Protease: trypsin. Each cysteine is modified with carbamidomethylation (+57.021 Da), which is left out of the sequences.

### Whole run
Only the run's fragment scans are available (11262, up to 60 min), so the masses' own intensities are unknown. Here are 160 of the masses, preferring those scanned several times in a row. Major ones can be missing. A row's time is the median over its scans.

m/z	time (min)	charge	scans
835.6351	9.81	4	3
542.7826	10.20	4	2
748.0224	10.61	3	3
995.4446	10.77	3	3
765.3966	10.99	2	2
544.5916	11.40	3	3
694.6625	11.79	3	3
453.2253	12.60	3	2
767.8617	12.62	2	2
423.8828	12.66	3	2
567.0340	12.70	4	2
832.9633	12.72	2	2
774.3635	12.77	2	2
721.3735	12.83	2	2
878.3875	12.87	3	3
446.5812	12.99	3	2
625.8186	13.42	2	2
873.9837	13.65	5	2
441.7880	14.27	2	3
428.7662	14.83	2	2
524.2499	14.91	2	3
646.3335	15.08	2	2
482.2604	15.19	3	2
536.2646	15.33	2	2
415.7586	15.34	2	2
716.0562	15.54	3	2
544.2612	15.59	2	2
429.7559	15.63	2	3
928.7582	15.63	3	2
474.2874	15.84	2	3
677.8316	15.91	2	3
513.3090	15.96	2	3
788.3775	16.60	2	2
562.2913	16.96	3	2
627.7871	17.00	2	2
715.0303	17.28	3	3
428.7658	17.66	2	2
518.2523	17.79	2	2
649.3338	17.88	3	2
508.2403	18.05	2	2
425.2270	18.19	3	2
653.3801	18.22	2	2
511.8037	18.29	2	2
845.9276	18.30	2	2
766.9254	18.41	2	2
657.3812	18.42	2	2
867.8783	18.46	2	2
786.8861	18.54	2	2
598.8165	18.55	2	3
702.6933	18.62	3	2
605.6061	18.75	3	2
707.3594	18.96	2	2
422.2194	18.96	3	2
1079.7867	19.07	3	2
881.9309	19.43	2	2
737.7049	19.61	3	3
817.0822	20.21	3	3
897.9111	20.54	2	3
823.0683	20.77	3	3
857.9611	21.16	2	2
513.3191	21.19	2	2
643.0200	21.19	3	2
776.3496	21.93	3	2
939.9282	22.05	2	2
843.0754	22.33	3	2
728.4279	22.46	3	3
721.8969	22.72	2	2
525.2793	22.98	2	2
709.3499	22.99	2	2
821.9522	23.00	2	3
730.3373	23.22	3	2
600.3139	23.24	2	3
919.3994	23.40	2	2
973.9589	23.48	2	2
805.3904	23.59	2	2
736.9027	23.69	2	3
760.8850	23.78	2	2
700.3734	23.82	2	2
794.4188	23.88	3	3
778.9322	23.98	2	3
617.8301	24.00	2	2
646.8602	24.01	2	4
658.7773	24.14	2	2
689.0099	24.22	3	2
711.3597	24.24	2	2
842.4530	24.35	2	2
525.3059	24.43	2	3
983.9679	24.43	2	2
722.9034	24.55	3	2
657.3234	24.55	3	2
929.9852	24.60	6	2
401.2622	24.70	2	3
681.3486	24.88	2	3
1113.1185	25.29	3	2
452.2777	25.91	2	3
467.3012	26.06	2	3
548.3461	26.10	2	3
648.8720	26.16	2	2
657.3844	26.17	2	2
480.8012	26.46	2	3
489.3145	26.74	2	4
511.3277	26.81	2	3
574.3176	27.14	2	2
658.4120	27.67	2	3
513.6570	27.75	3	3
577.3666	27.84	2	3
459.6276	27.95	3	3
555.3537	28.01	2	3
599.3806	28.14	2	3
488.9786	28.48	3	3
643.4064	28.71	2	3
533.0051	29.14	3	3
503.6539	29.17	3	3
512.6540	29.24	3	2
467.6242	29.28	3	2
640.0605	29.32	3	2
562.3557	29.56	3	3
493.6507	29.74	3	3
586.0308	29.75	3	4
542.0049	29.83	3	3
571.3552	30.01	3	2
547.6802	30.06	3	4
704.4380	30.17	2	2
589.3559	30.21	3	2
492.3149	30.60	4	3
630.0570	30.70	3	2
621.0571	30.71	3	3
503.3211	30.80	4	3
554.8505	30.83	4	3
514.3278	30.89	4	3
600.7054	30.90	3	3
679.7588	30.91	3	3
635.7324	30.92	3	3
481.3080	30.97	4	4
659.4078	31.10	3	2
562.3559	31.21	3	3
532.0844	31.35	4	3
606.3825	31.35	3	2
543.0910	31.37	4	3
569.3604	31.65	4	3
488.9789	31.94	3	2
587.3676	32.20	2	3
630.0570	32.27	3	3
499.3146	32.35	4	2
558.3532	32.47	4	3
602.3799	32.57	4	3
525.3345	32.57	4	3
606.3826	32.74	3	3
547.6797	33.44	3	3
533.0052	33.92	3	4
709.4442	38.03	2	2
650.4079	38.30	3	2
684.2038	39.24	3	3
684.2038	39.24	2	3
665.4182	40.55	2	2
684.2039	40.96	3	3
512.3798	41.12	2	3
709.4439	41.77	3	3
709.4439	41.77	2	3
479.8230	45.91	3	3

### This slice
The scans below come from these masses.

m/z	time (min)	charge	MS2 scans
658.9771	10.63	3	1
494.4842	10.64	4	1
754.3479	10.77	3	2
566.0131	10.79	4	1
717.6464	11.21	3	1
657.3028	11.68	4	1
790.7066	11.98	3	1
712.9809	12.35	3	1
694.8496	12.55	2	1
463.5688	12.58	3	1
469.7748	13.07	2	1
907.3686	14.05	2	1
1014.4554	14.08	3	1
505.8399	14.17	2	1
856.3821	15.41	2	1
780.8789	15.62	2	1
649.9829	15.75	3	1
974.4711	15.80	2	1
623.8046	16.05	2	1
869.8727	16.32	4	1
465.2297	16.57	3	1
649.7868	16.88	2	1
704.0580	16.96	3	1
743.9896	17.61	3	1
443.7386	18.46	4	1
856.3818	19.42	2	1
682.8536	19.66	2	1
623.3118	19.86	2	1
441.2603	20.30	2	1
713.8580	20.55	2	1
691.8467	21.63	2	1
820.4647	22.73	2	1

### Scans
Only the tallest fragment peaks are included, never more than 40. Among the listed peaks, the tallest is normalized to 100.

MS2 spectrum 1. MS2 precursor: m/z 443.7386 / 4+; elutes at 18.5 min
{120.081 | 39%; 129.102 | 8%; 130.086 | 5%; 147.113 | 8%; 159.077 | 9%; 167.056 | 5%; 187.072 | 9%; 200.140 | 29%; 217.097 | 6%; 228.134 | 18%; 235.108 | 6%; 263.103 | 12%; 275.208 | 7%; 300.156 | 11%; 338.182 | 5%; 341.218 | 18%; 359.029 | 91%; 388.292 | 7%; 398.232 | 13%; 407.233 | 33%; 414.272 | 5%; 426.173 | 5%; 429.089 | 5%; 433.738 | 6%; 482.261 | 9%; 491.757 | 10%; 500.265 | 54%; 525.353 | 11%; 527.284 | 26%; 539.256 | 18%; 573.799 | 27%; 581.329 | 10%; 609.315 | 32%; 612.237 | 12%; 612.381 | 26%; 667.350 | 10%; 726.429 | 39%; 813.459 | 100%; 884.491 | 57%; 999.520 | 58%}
Proposed peptide: NILGEVFDASNSHLKK, 99%
Peak annotations: 120.081 imm F, 129.102 y1-H2O+, 130.086 y1-NH3+, 147.113 y1+, 159.077 internal AS, 187.072 internal GE, 200.140 a2+, 228.134 b2+, 235.108 internal FD-CO, 263.103 internal FD, 275.208 y2+, 300.156 internal LGE, 338.182 internal SHL, 341.218 b3+, 388.292 y3+, 407.233 y7++, 426.173 internal SNSH, 491.757 y9-NH3++, 500.265 y9++, 525.353 y4+, 527.284 b5+, 573.799 y10++, 612.381 y5+, 726.429 y6+, 813.459 y7+, 884.491 y8+, 999.520 y9+

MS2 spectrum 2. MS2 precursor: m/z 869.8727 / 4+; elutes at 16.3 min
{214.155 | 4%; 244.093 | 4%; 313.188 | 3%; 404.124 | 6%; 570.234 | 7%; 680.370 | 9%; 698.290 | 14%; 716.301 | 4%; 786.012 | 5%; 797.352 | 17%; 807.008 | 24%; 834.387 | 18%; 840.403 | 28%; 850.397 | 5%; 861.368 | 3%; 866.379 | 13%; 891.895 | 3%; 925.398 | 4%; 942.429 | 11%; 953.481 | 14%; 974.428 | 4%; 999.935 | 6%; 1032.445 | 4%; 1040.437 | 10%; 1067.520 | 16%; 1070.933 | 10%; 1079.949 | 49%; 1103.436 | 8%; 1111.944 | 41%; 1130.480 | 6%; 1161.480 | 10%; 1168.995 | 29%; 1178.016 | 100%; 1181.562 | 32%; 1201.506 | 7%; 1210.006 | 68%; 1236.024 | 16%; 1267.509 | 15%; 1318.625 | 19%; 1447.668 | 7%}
Proposed peptide: QLACDQVQDPVCDTDHM(+15.99)EHNNLCTLYQR, 98%
Peak annotations: 214.155 a2+, 244.093 internal DQ, 313.188 b3+, 404.124 internal CDQ, 570.234 b5-H2O+, 680.370 y5+, 698.290 b6-H2O+, 716.301 b6+, 797.352 b7-H2O+, 807.008 y19+++, 834.387 y13-CH4SO++, 840.403 y6+, 866.379 y13++, 925.398 b8-H2O+, 953.481 y7+, 974.428 y15++, 1040.437 b9-H2O+, 1067.520 y8+, 1070.933 b18-H2O++, 1079.949 y17-CH4SO++, 1103.436 y17-NH3++, 1111.944 y17++, 1161.480 y18++, 1178.016 y19-CH4SO++, 1181.562 y9+, 1201.506 y19-NH3++, 1210.006 y19++, 1267.509 y20++, 1318.625 y10+, 1447.668 y11+

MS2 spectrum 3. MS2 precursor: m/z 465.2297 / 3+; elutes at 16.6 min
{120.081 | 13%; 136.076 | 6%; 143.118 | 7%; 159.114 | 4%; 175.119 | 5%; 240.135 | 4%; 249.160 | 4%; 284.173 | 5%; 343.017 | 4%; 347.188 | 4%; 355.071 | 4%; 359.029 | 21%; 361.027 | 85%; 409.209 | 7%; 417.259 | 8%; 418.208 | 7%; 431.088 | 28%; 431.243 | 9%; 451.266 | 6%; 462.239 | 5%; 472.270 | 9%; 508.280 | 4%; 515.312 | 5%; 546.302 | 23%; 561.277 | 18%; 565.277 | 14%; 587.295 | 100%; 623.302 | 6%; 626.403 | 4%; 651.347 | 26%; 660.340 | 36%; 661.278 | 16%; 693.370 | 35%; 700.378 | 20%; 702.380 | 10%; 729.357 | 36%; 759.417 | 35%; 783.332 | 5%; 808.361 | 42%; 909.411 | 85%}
Proposed peptide: GAVASVTFDDFHK, 50% or none of these, 50%
Peak annotations: 120.081 imm F, 284.173 y2+, 431.243 y3+, 808.361 y6+, 909.411 y7+

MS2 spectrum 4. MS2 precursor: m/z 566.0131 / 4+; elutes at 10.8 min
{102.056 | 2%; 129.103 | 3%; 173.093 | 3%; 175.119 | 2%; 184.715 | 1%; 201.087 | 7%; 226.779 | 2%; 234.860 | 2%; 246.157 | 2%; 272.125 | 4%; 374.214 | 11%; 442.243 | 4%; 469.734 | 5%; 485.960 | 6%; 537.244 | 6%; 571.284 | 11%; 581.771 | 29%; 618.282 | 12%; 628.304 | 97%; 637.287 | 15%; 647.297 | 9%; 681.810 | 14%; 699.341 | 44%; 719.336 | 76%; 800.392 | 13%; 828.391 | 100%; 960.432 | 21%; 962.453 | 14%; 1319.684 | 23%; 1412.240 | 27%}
Proposed peptide: RVEGEGAEAAEAEDKTEDQAR, 99%
Peak annotations: 102.056 imm E, 173.093 internal AE-CO, 175.119 y1+, 201.087 internal AE, 246.157 y2+, 272.125 internal AEA, 374.214 y3+, 442.243 b4+, 537.244 y9-H2O++, 571.284 b5+, 581.771 y10++, 618.282 y5+, 628.304 b6+, 637.287 y11-H2O++, 681.810 y12++, 699.341 b7+, 719.336 y6+, 800.392 a8+, 828.391 b8+, 962.453 y8+

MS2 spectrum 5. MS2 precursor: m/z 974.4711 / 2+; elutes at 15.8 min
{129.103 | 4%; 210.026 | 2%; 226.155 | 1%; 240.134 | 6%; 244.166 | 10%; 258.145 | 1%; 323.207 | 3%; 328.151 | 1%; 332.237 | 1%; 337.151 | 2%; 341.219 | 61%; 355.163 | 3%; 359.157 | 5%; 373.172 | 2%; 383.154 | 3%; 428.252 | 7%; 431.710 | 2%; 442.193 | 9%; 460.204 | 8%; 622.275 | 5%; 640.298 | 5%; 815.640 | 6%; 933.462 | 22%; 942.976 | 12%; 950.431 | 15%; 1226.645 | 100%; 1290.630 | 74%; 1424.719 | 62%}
Proposed peptide: EKDSPTPETFQM(+15.99)LSPPK, 90%
Peak annotations: 129.103 y1-H2O+, 226.155 y2-H2O+, 240.134 b2-H2O+, 244.166 y2+, 258.145 b2+, 323.207 y3-H2O+, 328.151 internal TPE, 341.219 y3+, 355.163 b3-H2O+, 373.172 b3+, 428.252 y4+, 442.193 b4-H2O+, 460.204 b4+, 622.275 b11-NH3++, 640.298 b6-H2O+, 1226.645 y11-CH4SO+, 1290.630 y11+

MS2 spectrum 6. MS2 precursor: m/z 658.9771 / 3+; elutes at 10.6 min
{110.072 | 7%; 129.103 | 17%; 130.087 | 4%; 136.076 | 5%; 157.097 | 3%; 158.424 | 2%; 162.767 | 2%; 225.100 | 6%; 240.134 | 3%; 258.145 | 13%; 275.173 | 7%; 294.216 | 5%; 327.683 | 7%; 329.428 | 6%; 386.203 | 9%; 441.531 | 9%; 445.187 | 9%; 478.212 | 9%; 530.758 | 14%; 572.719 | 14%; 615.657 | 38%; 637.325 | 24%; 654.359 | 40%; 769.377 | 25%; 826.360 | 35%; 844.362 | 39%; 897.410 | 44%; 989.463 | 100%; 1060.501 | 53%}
Proposed peptide: GVTSHSTSSAAGYDHLEQK, 90%
Peak annotations: 110.072 imm H, 129.103 a2+, 130.087 y1-NH3+, 136.076 imm Y, 157.097 b2+, 225.100 internal SH, 240.134 b3-H2O+, 258.145 b3+, 275.173 y2+, 327.683 y5++, 386.203 y3-H2O+, 530.758 y9++, 637.325 y5-NH3+, 654.359 y5+, 769.377 y6+, 826.360 b9-H2O+, 897.410 b10-H2O+, 989.463 y8+, 1060.501 y9+

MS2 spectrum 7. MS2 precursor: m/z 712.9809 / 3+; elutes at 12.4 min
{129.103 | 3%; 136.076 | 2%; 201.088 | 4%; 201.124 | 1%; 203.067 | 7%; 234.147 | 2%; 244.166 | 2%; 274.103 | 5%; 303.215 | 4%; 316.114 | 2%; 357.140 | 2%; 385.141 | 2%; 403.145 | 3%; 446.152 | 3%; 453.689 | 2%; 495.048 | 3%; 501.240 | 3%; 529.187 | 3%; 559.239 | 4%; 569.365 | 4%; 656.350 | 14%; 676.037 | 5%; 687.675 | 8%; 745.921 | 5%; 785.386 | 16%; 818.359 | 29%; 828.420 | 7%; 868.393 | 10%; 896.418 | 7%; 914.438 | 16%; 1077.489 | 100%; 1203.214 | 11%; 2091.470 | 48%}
Proposed peptide: SDAEVTDDNIYEEHTDRK, 99%
Peak annotations: 129.103 y1-H2O+, 136.076 imm Y, 201.088 internal AE, 201.124 internal VT, 203.067 b2+, 274.103 b3+, 303.215 y2+, 316.114 internal DAE, 385.141 b4-H2O+, 403.145 b4+, 446.152 internal TDDN, 656.350 y5+, 785.386 y6+, 818.359 y13++, 896.418 y7-H2O+, 914.438 y7+, 1077.489 y8+

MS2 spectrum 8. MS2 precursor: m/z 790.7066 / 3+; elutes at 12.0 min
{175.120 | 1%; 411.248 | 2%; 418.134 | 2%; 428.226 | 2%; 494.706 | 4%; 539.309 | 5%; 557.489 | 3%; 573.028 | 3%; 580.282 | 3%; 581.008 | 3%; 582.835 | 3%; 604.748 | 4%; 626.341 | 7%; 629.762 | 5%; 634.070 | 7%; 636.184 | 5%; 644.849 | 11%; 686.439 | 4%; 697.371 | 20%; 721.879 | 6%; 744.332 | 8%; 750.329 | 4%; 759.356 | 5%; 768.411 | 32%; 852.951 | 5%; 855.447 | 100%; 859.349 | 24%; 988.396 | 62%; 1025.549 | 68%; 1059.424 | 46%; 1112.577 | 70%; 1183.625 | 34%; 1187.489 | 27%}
Proposed peptide: SRQENEDEAQASGLSAASQHVR, 99%
Peak annotations: 175.120 y1+, 411.248 y3+, 428.226 y8++, 494.706 b8++, 539.309 y4+, 626.341 y5+, 629.762 b11++, 697.371 y6+, 744.332 b6+, 768.411 y7+, 855.447 y8+, 859.349 b7+, 988.396 b8+, 1025.549 y10+, 1059.424 b9+, 1112.577 y11+, 1183.625 y12+, 1187.489 b10+

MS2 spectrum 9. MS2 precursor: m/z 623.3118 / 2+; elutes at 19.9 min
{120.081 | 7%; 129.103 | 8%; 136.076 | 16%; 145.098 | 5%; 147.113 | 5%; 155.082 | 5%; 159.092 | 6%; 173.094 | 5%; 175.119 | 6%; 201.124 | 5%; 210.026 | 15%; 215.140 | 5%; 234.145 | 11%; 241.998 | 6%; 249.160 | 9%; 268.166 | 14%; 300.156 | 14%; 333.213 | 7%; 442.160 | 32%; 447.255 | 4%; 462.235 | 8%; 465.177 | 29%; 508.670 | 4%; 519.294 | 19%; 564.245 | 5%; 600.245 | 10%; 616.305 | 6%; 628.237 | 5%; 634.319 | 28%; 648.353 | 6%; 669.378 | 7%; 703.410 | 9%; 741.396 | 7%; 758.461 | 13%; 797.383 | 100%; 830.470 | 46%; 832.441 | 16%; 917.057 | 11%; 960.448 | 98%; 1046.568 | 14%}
Proposed peptide: ATLYYDWVSK, 99%
Peak annotations: 129.103 y1-H2O+, 136.076 imm Y, 145.098 a2+, 147.113 y1+, 155.082 b2-H2O+, 159.092 imm W, 173.094 b2+, 215.140 internal TL, 234.145 y2+, 268.166 b3-H2O+, 333.213 y3+, 442.160 internal YYD, 465.177 internal YDW, 519.294 y4+, 564.245 internal YDWV, 616.305 y5-H2O+, 628.237 internal YYDW, 634.319 y5+, 797.383 y6+, 960.448 y7+

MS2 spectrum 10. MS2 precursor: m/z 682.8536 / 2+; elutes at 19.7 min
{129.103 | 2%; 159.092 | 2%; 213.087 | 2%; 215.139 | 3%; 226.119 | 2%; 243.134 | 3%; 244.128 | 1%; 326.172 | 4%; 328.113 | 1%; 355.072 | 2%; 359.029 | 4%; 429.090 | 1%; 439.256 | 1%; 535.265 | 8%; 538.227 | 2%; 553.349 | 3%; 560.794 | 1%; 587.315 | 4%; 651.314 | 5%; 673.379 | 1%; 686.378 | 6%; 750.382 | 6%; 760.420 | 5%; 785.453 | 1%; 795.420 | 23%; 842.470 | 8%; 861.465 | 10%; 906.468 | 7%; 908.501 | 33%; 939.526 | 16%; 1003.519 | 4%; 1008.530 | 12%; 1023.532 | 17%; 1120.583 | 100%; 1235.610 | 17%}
Proposed peptide: KDPDLLFSLCR picked at isotope +1, 99%
Peak annotations: 213.087 internal DP, 226.119 b2-H2O+, 244.128 b2+, 326.172 internal PDL, 328.113 internal DPD, 439.256 internal PDLL, 535.265 y4+, 560.794 y9++, 795.420 y6+, 908.501 y7+, 1023.532 y8+, 1120.583 y9+, 1235.610 y10+

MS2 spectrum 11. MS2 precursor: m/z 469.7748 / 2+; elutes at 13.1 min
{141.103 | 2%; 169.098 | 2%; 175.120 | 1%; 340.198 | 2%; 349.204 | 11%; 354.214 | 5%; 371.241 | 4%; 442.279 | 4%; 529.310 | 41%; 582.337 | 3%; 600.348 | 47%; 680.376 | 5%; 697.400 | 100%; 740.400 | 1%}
Proposed peptide: GALPASAPVR, 99%
Peak annotations: 141.103 internal PA-CO, 169.098 internal PA, 175.120 y1+, 340.198 y7-H2O++, 349.204 y7++, 354.214 y3-NH3+, 371.241 y3+, 442.279 y4+, 529.310 y5+, 582.337 y6-H2O+, 600.348 y6+, 680.376 y7-NH3+, 697.400 y7+

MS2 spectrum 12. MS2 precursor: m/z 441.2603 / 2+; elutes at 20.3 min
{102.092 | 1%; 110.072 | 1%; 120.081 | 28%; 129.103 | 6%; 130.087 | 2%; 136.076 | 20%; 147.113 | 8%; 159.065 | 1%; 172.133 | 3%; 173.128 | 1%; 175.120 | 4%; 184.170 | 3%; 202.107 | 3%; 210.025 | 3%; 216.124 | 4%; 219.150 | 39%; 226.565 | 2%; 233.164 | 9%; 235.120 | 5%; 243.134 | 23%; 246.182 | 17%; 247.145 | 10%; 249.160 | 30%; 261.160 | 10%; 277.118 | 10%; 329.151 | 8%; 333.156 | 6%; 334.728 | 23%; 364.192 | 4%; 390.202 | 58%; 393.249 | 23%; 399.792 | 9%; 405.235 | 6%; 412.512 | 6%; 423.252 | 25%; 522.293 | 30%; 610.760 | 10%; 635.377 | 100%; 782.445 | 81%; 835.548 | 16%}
Proposed peptide: VFLEFVK, 99%
Peak annotations: 120.081 imm F, 129.103 y1-H2O+, 130.087 y1-NH3+, 147.113 y1+, 219.150 a2+, 233.164 internal FL-CO, 243.134 internal LE, 246.182 y2+, 247.145 b2+, 261.160 internal FL, 277.118 internal EF, 390.202 internal FLE, 393.249 y3+, 522.293 y4+, 635.377 y5+, 782.445 y6+

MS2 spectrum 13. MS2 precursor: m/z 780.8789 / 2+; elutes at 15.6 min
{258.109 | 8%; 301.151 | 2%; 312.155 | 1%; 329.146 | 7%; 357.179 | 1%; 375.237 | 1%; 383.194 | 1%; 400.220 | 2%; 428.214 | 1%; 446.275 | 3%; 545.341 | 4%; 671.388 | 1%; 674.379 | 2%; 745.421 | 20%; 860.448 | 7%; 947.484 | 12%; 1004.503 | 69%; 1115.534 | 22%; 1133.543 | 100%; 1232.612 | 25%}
Proposed peptide: AADAVEGSDAEVASLR, 99%
Peak annotations: 258.109 b3+, 301.151 a4+, 329.146 b4+, 357.179 internal ADAV, 375.237 y3+, 400.220 a5+, 428.214 b5+, 446.275 y4+, 545.341 y5+, 674.379 y6+, 745.421 y7+, 860.448 y8+, 947.484 y9+, 1004.503 y10+, 1115.534 y11-H2O+, 1133.543 y11+, 1232.612 y12+

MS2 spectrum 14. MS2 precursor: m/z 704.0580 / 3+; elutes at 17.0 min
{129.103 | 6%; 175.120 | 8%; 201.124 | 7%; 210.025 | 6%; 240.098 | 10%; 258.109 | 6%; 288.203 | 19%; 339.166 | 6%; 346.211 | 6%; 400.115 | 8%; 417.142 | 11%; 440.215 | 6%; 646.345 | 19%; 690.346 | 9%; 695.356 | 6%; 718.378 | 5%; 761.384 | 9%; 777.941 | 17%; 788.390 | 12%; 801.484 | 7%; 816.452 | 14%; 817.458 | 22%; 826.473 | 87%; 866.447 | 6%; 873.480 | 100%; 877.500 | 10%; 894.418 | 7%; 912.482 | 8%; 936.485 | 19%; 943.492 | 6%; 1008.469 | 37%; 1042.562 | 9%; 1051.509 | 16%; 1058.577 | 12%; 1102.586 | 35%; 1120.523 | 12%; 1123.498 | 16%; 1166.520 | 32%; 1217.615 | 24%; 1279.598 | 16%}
Proposed peptide: EQVTPPTAVKQESLAALAQK picked at isotope +1, 90%
Peak annotations: 129.103 y1-H2O+, 201.124 internal VT, 240.098 b2-H2O+, 258.109 b2+, 339.166 b3-H2O+, 346.211 y3+, 440.215 b4-H2O+, 777.941 y15++, 801.484 y8+, 817.458 y16-H2O++, 826.473 y16++, 873.480 b17-H2O++, 1058.577 y10+

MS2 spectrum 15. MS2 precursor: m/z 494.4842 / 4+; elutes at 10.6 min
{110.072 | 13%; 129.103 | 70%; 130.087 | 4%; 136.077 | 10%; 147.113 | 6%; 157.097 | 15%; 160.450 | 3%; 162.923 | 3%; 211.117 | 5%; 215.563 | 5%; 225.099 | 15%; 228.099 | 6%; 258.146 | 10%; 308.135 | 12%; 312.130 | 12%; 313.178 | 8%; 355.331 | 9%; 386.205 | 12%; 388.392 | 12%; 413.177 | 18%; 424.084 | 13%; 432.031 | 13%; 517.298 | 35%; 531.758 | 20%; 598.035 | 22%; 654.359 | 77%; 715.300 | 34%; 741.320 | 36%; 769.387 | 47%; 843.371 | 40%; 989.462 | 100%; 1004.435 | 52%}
Same neutral mass as scan 6, in a different charge state and at about the same time. Recurring here: that scan's b2+, b3+, y5+, y6+ and y8+.
Proposed peptide: GVTSHSTSSAAGYDHLEQK, 90%
Peak annotations: 110.072 imm H, 129.103 a2+, 130.087 y1-NH3+, 136.077 imm Y, 147.113 y1+, 157.097 b2+, 225.099 internal SH, 258.146 b3+, 312.130 internal SHS, 386.205 y3-H2O+, 413.177 internal TSHS, 517.298 y4+, 654.359 y5+, 769.387 y6+, 989.462 y8+

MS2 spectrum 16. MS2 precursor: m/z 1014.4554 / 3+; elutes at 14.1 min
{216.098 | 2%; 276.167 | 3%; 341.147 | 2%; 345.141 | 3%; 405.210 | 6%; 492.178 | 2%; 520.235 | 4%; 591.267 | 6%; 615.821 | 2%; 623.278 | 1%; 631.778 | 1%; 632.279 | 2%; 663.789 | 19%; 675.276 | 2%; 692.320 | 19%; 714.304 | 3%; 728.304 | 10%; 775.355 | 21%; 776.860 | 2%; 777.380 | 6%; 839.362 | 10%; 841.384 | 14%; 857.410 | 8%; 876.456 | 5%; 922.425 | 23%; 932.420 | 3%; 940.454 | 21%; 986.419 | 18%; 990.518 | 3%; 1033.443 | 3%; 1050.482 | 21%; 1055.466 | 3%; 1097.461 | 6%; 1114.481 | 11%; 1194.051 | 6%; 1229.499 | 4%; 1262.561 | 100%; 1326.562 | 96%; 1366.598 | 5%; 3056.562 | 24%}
Proposed peptide: SQEM(+15.99)VHLVNKESSETPDQFM(+15.99)TADETR, 99%
Peak annotations: 216.098 b2+, 276.167 y2+, 341.147 internal PDQ, 345.141 b3+, 405.210 y3+, 492.178 b4+, 520.235 y4+, 591.267 y5+, 663.789 y11++, 692.320 y6+, 714.304 y12++, 728.304 b6+, 775.355 y7-CH4SO+, 839.362 y7+, 841.384 b7+, 876.456 b8-CH4SO+, 922.425 y8-CH4SO+, 940.454 b8+, 986.419 y8+, 1050.482 y9-CH4SO+, 1097.461 y9-NH3+, 1114.481 y9+, 1229.499 y10+, 1262.561 y11-CH4SO+, 1326.562 y11+

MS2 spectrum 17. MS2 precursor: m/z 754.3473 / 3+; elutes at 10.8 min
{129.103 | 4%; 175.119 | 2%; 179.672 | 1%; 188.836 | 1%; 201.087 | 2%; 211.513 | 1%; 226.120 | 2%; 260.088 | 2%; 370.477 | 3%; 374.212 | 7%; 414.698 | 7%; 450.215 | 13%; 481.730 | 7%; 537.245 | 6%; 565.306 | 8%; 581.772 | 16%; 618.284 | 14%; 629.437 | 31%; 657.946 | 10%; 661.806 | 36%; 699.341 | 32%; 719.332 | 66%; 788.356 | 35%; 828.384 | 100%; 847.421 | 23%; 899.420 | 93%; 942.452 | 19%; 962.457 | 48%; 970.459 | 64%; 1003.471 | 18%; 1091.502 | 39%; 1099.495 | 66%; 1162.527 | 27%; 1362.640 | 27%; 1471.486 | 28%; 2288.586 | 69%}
The same neutral mass as scan 4, at another charge and at about the same time. Recurring here: scan 4's b7+, b8+, y1+, y3+, y5+, y6+, y8+ and y10++.
Proposed peptide: RVEGEGAEAAEAEDKTEDQAR, 99%
Peak annotations: 175.119 y1+, 201.087 internal AE, 374.212 y3+, 414.698 b8++, 450.215 b9++, 481.730 y8++, 537.245 y9-H2O++, 581.772 y10++, 618.284 y5+, 699.341 b7+, 719.332 y6+, 828.384 b8+, 847.421 y7+, 899.420 b9+, 962.457 y8+, 970.459 b10+, 1091.502 y9+, 1099.495 b11+, 1162.527 y10+

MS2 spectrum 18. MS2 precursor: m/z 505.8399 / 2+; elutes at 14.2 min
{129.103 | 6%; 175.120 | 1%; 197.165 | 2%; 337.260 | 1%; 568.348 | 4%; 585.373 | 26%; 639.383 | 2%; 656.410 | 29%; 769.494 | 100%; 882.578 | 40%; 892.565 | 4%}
Proposed peptide: KIIAPLVTR, 99%
Peak annotations: 175.120 y1+, 337.260 b3-H2O+, 568.348 y5-NH3+, 585.373 y5+, 639.383 y6-NH3+, 656.410 y6+, 769.494 y7+, 882.578 y8+

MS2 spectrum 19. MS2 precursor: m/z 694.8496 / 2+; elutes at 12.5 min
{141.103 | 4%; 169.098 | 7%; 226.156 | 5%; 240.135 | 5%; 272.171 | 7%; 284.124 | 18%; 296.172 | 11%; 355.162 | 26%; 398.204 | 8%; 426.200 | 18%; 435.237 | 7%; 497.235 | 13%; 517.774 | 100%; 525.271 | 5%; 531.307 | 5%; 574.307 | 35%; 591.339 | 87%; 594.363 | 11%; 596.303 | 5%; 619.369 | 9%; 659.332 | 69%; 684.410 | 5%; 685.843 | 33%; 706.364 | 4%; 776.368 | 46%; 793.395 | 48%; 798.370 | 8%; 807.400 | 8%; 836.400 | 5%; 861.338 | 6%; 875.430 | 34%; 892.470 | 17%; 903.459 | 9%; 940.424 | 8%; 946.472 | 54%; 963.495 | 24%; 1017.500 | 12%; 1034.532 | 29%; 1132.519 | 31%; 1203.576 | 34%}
Proposed peptide: APADAAVSDYRPR, 99%
Peak annotations: 141.103 a2+, 169.098 b2+, 240.135 b3+, 272.171 y2+, 284.124 internal PAD, 355.162 b4+, 398.204 a5+, 426.200 b5+, 497.235 b6+, 517.774 y9++, 525.271 internal PADAAV, 574.307 y4-NH3+, 591.339 y4+, 596.303 b7+, 659.332 y12++, 685.843 parent-H2O++, 706.364 y5+, 776.368 y6-NH3+, 793.395 y6+, 798.370 b9+, 875.430 y7-NH3+, 892.470 y7+, 946.472 y8-NH3+, 963.495 y8+, 1017.500 y9-NH3+, 1034.532 y9+, 1203.576 y11-NH3+

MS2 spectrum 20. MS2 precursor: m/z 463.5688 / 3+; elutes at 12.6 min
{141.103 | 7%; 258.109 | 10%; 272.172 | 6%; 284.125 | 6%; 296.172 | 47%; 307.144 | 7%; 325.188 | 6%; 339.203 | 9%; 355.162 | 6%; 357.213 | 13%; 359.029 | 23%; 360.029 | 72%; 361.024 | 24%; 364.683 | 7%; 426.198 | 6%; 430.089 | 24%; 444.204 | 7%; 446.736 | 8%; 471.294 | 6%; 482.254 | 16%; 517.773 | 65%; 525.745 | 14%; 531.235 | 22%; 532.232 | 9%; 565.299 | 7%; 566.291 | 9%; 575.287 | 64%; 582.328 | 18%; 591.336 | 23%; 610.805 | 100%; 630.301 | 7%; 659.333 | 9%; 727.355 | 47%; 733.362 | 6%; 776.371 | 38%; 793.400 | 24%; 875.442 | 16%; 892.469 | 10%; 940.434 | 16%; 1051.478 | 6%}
The same neutral mass as scan 19, at another charge and at about the same time. The peaks in common include scan 19's b4+, b5+, y2+, y4+, y6+, y7+, y9++ and y12++.
Proposed peptide: APADAAVSDYRPR, 99%
Peak annotations: 141.103 a2+, 258.109 internal ADA, 272.172 y2+, 284.125 internal PAD, 296.172 y4++, 355.162 b4+, 426.198 b5+, 446.736 y7++, 482.254 y8++, 517.773 y9++, 575.287 y10++, 591.336 y4+, 610.805 y11++, 659.333 y12++, 776.371 y6-NH3+, 793.400 y6+, 875.442 y7-NH3+, 892.469 y7+
Another precursor seems to contribute: DKLPQPVQPDPVSHCK, 4+, precursor 461.99. Ions: 307.144 y2+, 357.213 b3+, 444.204 y3+, 531.235 y4+, 582.328 b5+, 630.301 y5+, 727.355 y6+

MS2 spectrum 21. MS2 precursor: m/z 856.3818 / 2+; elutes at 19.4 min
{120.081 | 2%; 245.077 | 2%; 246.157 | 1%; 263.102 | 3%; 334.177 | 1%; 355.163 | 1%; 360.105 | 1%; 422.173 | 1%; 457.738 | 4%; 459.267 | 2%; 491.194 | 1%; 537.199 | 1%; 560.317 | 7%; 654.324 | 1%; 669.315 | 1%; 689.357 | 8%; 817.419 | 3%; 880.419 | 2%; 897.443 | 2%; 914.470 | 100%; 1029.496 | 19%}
Proposed peptide: QYFDEDPQETNVAR, 99%
Peak annotations: 120.081 imm F, 245.077 internal DE, 246.157 y2+, 263.102 internal FD, 355.163 internal PQE, 360.105 internal DED, 422.173 b3-NH3+, 457.738 y8++, 459.267 y4+, 537.199 b4-NH3+, 560.317 y5+, 689.357 y6+, 817.419 y7+, 897.443 y8-NH3+, 914.470 y8+, 1029.496 y9+

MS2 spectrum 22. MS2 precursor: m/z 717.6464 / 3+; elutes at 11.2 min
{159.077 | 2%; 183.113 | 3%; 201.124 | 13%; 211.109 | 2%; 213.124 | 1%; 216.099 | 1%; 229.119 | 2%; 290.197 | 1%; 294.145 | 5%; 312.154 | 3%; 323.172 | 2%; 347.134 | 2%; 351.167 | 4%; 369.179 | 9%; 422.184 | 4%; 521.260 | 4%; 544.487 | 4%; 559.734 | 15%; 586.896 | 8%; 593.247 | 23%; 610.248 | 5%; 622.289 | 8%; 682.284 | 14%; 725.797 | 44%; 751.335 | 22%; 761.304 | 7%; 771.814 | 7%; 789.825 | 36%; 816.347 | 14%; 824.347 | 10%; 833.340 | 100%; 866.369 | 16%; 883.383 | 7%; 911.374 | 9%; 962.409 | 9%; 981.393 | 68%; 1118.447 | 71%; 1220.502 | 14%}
Proposed peptide: EVTGVSGASGSTHDDETVSCR, 99%
Peak annotations: 159.077 internal TG, 201.124 a2+, 211.109 b2-H2O+, 216.099 internal SGA, 229.119 b2+, 312.154 b3-H2O+, 369.179 b4-H2O+, 422.184 y3+, 521.260 y4+, 559.734 y9++, 610.248 y10++, 622.289 y5+, 682.284 y12++, 725.797 y13++, 751.335 y6+, 761.304 y14++, 789.825 y15++, 824.347 y16-H2O++, 833.340 y16++, 866.369 y7+, 911.374 y18++, 981.393 y8+, 1118.447 y9+

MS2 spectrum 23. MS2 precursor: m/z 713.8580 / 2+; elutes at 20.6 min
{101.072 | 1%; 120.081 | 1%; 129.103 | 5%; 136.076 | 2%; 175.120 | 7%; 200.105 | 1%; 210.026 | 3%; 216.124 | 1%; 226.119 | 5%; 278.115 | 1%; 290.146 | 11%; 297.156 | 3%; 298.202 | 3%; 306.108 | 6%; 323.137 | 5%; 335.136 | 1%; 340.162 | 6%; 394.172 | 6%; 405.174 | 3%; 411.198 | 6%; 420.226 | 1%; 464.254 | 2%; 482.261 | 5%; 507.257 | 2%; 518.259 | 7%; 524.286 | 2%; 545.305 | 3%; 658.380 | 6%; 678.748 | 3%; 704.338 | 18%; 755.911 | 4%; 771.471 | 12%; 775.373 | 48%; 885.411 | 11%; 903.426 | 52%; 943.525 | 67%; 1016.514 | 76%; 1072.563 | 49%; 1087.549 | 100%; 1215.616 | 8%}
Proposed peptide: NPQALQAWLDDR, 99%
Peak annotations: 101.072 imm Q, 175.120 y1+, 200.105 internal QA, 226.119 internal PQ, 290.146 y2+, 297.156 internal PQA, 323.137 b3-NH3+, 340.162 b3+, 394.172 b4-NH3+, 405.174 y3+, 411.198 b4+, 507.257 b5-NH3+, 518.259 y4+, 524.286 b5+, 704.338 y5+, 775.373 y6+, 885.411 y7-H2O+, 903.426 y7+, 1016.514 y8+, 1087.549 y9+, 1215.616 y10+

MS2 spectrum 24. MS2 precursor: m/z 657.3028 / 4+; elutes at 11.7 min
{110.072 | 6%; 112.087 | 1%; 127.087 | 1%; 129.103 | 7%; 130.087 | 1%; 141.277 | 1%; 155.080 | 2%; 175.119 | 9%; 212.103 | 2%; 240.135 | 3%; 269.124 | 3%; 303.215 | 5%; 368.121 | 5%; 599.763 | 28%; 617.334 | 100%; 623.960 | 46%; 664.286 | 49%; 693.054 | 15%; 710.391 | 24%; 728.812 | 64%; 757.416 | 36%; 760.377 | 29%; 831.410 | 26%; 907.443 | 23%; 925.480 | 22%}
Proposed peptide: RGEGAFAAAHDDEEEGPGNVGGAEKR, 90%
Peak annotations: 110.072 imm H, 112.087 imm R-NH3, 127.087 internal GP-CO, 155.080 internal GP, 175.119 y1+, 212.103 internal GPG, 269.124 internal PGN, 303.215 y2+, 368.121 internal HDD, 599.763 b12++, 617.334 y6+, 664.286 b13++, 728.812 b14++, 760.377 b8+, 831.410 b9+

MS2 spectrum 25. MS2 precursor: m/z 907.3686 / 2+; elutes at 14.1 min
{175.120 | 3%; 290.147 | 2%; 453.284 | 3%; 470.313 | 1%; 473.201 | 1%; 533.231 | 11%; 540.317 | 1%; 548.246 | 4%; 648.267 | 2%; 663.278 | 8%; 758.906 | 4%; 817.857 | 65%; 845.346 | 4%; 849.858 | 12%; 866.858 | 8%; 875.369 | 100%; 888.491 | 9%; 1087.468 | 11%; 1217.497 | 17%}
Proposed peptide: DFREDELNM(+15.99)DNEDR, 99%
Peak annotations: 175.120 y1+, 290.147 y2+, 533.231 y4+, 548.246 b4+, 648.267 y5+, 663.278 b5+, 817.857 y13-CH4SO++, 845.346 y7-CH4SO+, 849.858 y13++, 875.369 parent-CH4SO++, 1087.468 y9-CH4SO+

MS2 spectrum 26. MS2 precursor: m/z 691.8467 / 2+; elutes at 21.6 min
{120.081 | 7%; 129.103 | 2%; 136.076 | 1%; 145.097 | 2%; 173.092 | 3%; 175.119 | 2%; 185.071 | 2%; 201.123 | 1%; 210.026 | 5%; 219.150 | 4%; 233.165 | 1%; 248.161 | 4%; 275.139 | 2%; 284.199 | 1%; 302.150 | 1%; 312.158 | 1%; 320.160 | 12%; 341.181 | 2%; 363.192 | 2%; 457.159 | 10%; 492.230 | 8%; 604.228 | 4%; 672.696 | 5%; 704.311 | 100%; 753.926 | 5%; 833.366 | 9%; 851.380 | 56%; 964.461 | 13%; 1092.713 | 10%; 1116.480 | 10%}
Proposed peptide: TAFVLFPDEDTK, 99%
Peak annotations: 120.081 imm F, 129.103 y1-H2O+, 145.097 a2+, 173.092 b2+, 248.161 y2+, 302.150 b3-H2O+, 320.160 b3+, 363.192 y3+, 457.159 internal PDED, 492.230 y4+, 704.311 y6+, 833.366 y7-H2O+, 851.380 y7+, 964.461 y8+

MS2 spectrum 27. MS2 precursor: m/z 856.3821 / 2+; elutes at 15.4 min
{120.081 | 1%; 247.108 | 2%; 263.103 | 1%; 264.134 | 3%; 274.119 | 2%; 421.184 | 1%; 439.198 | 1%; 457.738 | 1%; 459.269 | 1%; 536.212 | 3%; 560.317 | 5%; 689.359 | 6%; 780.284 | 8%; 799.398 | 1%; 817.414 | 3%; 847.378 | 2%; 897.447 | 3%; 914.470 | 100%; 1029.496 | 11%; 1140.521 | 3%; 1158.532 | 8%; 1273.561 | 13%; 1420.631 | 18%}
The same precursor as scan 21, but 4 min earlier. Recurring here: that scan's y4+, y5+, y6+, y7+, y8+, y8++ and y9+.
Proposed peptide: QYFDEDPQETNVAR, 99%
Peak annotations: 120.081 imm F, 263.103 internal FD, 264.134 a2+, 274.119 b2-H2O+, 421.184 b3-H2O+, 439.198 b3+, 457.738 y8++, 459.269 y4+, 536.212 b4-H2O+, 560.317 y5+, 689.359 y6+, 780.284 b6-H2O+, 799.398 y7-H2O+, 817.414 y7+, 847.378 parent-H2O++, 897.447 y8-NH3+, 914.470 y8+, 1029.496 y9+, 1140.521 y10-H2O+, 1158.532 y10+, 1273.561 y11+, 1420.631 y12+

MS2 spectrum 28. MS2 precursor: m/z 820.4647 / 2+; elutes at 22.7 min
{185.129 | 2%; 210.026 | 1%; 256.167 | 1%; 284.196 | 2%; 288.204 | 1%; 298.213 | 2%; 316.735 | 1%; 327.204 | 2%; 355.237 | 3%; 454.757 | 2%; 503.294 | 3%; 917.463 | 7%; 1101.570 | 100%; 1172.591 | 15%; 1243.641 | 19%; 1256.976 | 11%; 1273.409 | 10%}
Proposed peptide: LALVAAPCLVENTLR, 99%
Peak annotations: 185.129 b2+, 284.196 internal ALV, 288.204 y2+, 298.213 b3+, 355.237 internal ALVA, 503.294 y4+, 1101.570 y9+, 1172.591 y10+, 1243.641 y11+

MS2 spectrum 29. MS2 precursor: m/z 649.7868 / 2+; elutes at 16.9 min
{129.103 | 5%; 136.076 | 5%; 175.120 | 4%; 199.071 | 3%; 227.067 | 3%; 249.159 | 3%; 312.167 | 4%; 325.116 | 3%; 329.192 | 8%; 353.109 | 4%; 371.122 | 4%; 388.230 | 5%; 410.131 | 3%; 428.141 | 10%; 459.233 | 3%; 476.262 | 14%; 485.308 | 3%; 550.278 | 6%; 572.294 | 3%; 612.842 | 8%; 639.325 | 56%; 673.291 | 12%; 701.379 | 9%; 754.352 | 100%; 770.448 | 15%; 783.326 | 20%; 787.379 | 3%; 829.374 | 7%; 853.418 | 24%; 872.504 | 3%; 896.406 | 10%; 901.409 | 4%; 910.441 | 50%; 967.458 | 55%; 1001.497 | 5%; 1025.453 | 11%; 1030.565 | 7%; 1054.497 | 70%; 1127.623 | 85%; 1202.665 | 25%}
Proposed peptide: EDSGGVDYFGPR, 99%
Peak annotations: 136.076 imm Y, 175.120 y1+, 227.067 b2-H2O+, 312.167 y3-NH3+, 329.192 y3+, 371.122 b4-H2O+, 428.141 b5-H2O+, 459.233 y4-NH3+, 476.262 y4+, 639.325 y5+, 754.352 y6+, 853.418 y7+, 910.441 y8+, 967.458 y9+, 1054.497 y10+

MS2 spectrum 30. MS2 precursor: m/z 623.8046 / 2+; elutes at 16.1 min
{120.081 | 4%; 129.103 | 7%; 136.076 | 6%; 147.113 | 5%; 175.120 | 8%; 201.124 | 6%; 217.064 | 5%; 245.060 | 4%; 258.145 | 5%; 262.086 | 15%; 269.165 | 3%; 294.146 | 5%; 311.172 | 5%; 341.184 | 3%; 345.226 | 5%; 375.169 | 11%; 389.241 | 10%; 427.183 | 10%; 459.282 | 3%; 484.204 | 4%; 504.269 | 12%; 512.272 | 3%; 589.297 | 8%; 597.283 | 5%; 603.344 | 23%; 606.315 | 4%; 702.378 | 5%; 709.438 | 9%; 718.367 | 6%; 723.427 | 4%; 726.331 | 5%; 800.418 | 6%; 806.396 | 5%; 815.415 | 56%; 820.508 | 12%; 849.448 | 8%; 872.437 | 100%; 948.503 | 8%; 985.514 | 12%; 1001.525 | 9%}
Proposed peptide: M(+15.99)NLGPDVDLEK, 99%
Peak annotations: 129.103 y1-H2O+, 147.113 y1+, 245.060 b2-NH3+, 258.145 y2-H2O+, 262.086 b2+, 311.172 b3-CH4SO+, 375.169 b3+, 389.241 y3+, 427.183 internal PDVD, 504.269 y4+, 718.367 y6+, 815.415 y7+, 872.437 y8+, 985.514 y9+

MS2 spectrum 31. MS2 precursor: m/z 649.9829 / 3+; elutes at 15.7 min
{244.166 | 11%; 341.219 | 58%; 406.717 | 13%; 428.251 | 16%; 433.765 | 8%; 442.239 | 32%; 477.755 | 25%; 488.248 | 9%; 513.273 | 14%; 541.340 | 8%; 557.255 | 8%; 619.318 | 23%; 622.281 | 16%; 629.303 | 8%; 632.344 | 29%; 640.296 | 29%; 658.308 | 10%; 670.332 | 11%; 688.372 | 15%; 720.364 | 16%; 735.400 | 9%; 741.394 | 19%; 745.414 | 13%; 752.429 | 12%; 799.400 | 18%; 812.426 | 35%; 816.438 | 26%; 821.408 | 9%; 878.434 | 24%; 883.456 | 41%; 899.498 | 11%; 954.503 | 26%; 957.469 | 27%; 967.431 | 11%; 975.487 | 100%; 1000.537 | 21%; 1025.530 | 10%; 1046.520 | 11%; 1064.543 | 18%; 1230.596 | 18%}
Same neutral mass as scan 5, in a different charge state and at about the same time. Recurring here: that scan's y2+, y3+ and y4+.
Proposed peptide: EKDSPTPETFQM(+15.99)LSPPK, 99%
Peak annotations: 244.166 y2+, 341.219 y3+, 428.251 y4+, 541.340 y5+, 557.255 b5+, 622.281 b11-NH3++, 640.296 b6-H2O+, 658.308 b6+, 688.372 y6+, 752.429 y7-CH4SO+, 799.400 y7-NH3+, 816.438 y7+, 899.498 y8-CH4SO+, 967.431 b9-H2O+, 1046.520 y9-H2O+, 1064.543 y9+

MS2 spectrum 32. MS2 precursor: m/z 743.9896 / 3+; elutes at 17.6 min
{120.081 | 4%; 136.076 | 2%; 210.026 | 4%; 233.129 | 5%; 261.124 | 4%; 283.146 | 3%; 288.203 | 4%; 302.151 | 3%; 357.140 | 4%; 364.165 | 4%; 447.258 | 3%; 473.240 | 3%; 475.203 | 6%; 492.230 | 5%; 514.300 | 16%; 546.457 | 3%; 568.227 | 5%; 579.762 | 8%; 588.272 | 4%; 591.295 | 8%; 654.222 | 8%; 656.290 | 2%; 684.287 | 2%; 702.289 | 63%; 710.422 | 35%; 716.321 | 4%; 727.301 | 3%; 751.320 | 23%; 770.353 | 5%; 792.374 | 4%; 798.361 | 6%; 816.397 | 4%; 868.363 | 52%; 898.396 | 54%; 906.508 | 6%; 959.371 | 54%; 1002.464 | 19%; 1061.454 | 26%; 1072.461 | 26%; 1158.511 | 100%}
Proposed peptide: KGCPSGDPCLPYFCVQGCK, 99%
Peak annotations: 120.081 imm F, 136.076 imm Y, 233.129 internal PY-CO, 261.124 internal PY, 357.140 internal PSGD, 364.165 y3+, 475.203 y4-NH3+, 492.230 y4+, 568.227 internal PYFC, 579.762 y9++, 591.295 y5+, 684.287 b7-H2O+, 702.289 b7+, 716.321 y11++, 751.320 y6+, 898.396 y7+, 959.371 b9+, 1061.454 y8+, 1072.461 b10+, 1158.511 y9+

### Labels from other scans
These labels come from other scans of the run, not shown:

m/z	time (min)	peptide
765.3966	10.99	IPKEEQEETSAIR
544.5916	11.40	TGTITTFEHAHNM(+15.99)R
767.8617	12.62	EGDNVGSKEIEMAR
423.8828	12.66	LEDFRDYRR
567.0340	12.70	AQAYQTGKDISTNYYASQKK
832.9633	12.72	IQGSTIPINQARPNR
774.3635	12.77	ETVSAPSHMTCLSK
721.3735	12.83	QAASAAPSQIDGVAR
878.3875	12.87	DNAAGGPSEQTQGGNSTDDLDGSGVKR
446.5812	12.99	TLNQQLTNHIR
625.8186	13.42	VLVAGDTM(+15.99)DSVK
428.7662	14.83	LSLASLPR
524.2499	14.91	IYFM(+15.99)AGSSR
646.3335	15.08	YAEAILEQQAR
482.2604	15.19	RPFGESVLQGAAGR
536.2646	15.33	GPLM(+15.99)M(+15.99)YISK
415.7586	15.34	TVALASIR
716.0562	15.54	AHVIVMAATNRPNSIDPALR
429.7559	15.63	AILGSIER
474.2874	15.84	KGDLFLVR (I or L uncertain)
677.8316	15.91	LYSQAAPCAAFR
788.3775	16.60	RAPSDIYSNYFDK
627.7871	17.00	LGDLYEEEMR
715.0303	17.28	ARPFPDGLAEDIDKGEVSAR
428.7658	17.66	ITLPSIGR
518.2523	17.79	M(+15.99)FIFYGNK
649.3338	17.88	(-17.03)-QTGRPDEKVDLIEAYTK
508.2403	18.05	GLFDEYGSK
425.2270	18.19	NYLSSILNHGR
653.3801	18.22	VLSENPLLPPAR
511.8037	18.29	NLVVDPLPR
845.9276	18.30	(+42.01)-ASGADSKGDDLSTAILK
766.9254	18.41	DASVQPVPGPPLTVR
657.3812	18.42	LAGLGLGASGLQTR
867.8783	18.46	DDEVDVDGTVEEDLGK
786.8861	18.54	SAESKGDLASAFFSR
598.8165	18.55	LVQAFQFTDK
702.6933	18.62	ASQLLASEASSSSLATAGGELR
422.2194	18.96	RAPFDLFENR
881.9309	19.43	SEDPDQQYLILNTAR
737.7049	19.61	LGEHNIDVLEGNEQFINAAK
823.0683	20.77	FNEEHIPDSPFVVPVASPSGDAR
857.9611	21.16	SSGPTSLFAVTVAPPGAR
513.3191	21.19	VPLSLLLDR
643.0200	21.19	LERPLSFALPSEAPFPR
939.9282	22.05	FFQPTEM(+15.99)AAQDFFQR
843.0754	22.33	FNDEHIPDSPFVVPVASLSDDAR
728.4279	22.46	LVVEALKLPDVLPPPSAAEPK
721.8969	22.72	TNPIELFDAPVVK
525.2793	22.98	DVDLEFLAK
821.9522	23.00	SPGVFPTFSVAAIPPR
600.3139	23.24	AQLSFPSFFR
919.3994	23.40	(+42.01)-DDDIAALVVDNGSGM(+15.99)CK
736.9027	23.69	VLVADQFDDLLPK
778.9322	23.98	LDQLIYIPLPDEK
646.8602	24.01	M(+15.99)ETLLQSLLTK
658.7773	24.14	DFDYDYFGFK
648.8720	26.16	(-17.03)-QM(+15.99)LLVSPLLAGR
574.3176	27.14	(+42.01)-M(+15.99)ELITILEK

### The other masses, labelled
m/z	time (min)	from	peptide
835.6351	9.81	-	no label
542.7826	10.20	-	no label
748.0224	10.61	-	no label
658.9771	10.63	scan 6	GVTSHSTSSAAGYDHLEQK
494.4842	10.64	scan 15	GVTSHSTSSAAGYDHLEQK
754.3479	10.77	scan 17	RVEGEGAEAAEAEDKTEDQAR
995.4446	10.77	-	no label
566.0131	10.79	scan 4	RVEGEGAEAAEAEDKTEDQAR
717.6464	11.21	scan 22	EVTGVSGASGSTHDDETVSCR
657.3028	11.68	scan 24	RGEGAFAAAHDDEEEGPGNVGGAEKR
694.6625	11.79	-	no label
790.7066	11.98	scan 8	SRQENEDEAQASGLSAASQHVR
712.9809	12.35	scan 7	SDAEVTDDNIYEEHTDRK
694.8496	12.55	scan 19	APADAAVSDYRPR
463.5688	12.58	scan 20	APADAAVSDYRPR
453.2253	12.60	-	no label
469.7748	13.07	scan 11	GALPASAPVR
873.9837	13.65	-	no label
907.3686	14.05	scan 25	DFREDELNM(+15.99)DNEDR
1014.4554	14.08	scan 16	SQEM(+15.99)VHLVNKESSETPDQFM(+15.99)TADETR
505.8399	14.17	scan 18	KIIAPLVTR
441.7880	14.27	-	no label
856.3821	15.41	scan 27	QYFDEDPQETNVAR
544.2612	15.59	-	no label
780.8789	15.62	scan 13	AADAVEGSDAEVASLR
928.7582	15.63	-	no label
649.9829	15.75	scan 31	EKDSPTPETFQM(+15.99)LSPPK
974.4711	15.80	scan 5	EKDSPTPETFQM(+15.99)LSPPK
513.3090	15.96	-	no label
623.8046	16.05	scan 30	M(+15.99)NLGPDVDLEK
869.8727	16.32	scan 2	QLACDQVQDPVCDTDHM(+15.99)EHNNLCTLYQR
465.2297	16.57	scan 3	GAVASVTFDDFHK (only a guess)
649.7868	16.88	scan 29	EDSGGVDYFGPR
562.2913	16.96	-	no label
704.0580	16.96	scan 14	EQVTPPTAVKQESLAALAQK picked at isotope +1
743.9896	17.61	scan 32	KGCPSGDPCLPYFCVQGCK
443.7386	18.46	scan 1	NILGEVFDASNSHLKK
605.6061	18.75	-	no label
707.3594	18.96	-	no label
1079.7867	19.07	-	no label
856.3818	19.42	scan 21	QYFDEDPQETNVAR
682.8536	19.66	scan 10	KDPDLLFSLCR picked at isotope +1
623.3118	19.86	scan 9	ATLYYDWVSK
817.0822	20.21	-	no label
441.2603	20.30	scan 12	VFLEFVK
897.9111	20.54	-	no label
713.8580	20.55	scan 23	NPQALQAWLDDR
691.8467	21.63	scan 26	TAFVLFPDEDTK
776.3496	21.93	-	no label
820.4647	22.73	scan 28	LALVAAPCLVENTLR
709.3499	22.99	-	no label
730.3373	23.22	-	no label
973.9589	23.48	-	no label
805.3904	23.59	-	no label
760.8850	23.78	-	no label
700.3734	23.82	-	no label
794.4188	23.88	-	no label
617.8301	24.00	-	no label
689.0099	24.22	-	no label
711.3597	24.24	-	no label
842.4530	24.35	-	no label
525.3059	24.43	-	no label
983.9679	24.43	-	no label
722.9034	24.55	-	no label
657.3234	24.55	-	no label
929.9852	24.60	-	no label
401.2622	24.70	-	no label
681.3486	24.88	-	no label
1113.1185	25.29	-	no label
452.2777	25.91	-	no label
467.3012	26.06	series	probably an ethoxylated polymer, in a series 44.026 Da apart in neutral mass
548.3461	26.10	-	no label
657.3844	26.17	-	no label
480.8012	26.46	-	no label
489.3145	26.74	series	probably an ethoxylated polymer, in a series 44.026 Da apart in neutral mass
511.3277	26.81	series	probably an ethoxylated polymer, in a series 44.026 Da apart in neutral mass
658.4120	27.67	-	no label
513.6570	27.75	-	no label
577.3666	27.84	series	probably an ethoxylated polymer, in a series 44.026 Da apart in neutral mass
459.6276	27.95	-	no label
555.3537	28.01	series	probably an ethoxylated polymer, in a series 44.026 Da apart in neutral mass
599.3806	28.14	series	probably an ethoxylated polymer, in a series 44.026 Da apart in neutral mass
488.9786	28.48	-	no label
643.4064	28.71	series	probably an ethoxylated polymer, in a series 44.026 Da apart in neutral mass
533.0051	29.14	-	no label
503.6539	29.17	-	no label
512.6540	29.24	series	probably an ethoxylated polymer, in a series 44.026 Da apart in neutral mass
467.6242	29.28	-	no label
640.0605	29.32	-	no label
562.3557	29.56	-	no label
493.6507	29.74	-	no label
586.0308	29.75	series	probably an ethoxylated polymer, in a series 44.026 Da apart in neutral mass
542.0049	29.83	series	probably an ethoxylated polymer, in a series 44.026 Da apart in neutral mass
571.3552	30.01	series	probably an ethoxylated polymer, in a series 44.026 Da apart in neutral mass
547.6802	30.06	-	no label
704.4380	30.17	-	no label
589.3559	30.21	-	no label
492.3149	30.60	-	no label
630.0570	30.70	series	probably an ethoxylated polymer, in a series 44.026 Da apart in neutral mass
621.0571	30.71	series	probably an ethoxylated polymer, in a series 44.026 Da apart in neutral mass
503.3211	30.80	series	probably an ethoxylated polymer, in a series 44.026 Da apart in neutral mass
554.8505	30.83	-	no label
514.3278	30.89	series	probably an ethoxylated polymer, in a series 44.026 Da apart in neutral mass
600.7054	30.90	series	probably an ethoxylated polymer, in a series 44.026 Da apart in neutral mass
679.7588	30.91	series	probably an ethoxylated polymer, in a series 44.026 Da apart in neutral mass
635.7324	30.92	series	probably an ethoxylated polymer, in a series 44.026 Da apart in neutral mass
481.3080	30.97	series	probably an ethoxylated polymer, in a series 44.026 Da apart in neutral mass
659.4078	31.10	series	probably an ethoxylated polymer, in a series 44.026 Da apart in neutral mass
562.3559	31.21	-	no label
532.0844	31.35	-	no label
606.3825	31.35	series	probably an ethoxylated polymer, in a series 44.026 Da apart in neutral mass
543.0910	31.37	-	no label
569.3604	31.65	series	probably an ethoxylated polymer, in a series 44.026 Da apart in neutral mass
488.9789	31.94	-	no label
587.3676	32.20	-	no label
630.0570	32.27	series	probably an ethoxylated polymer, in a series 44.026 Da apart in neutral mass
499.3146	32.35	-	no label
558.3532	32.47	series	probably an ethoxylated polymer, in a series 44.026 Da apart in neutral mass
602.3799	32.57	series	probably an ethoxylated polymer, in a series 44.026 Da apart in neutral mass
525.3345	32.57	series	probably an ethoxylated polymer, in a series 44.026 Da apart in neutral mass
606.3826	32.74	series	probably an ethoxylated polymer, in a series 44.026 Da apart in neutral mass
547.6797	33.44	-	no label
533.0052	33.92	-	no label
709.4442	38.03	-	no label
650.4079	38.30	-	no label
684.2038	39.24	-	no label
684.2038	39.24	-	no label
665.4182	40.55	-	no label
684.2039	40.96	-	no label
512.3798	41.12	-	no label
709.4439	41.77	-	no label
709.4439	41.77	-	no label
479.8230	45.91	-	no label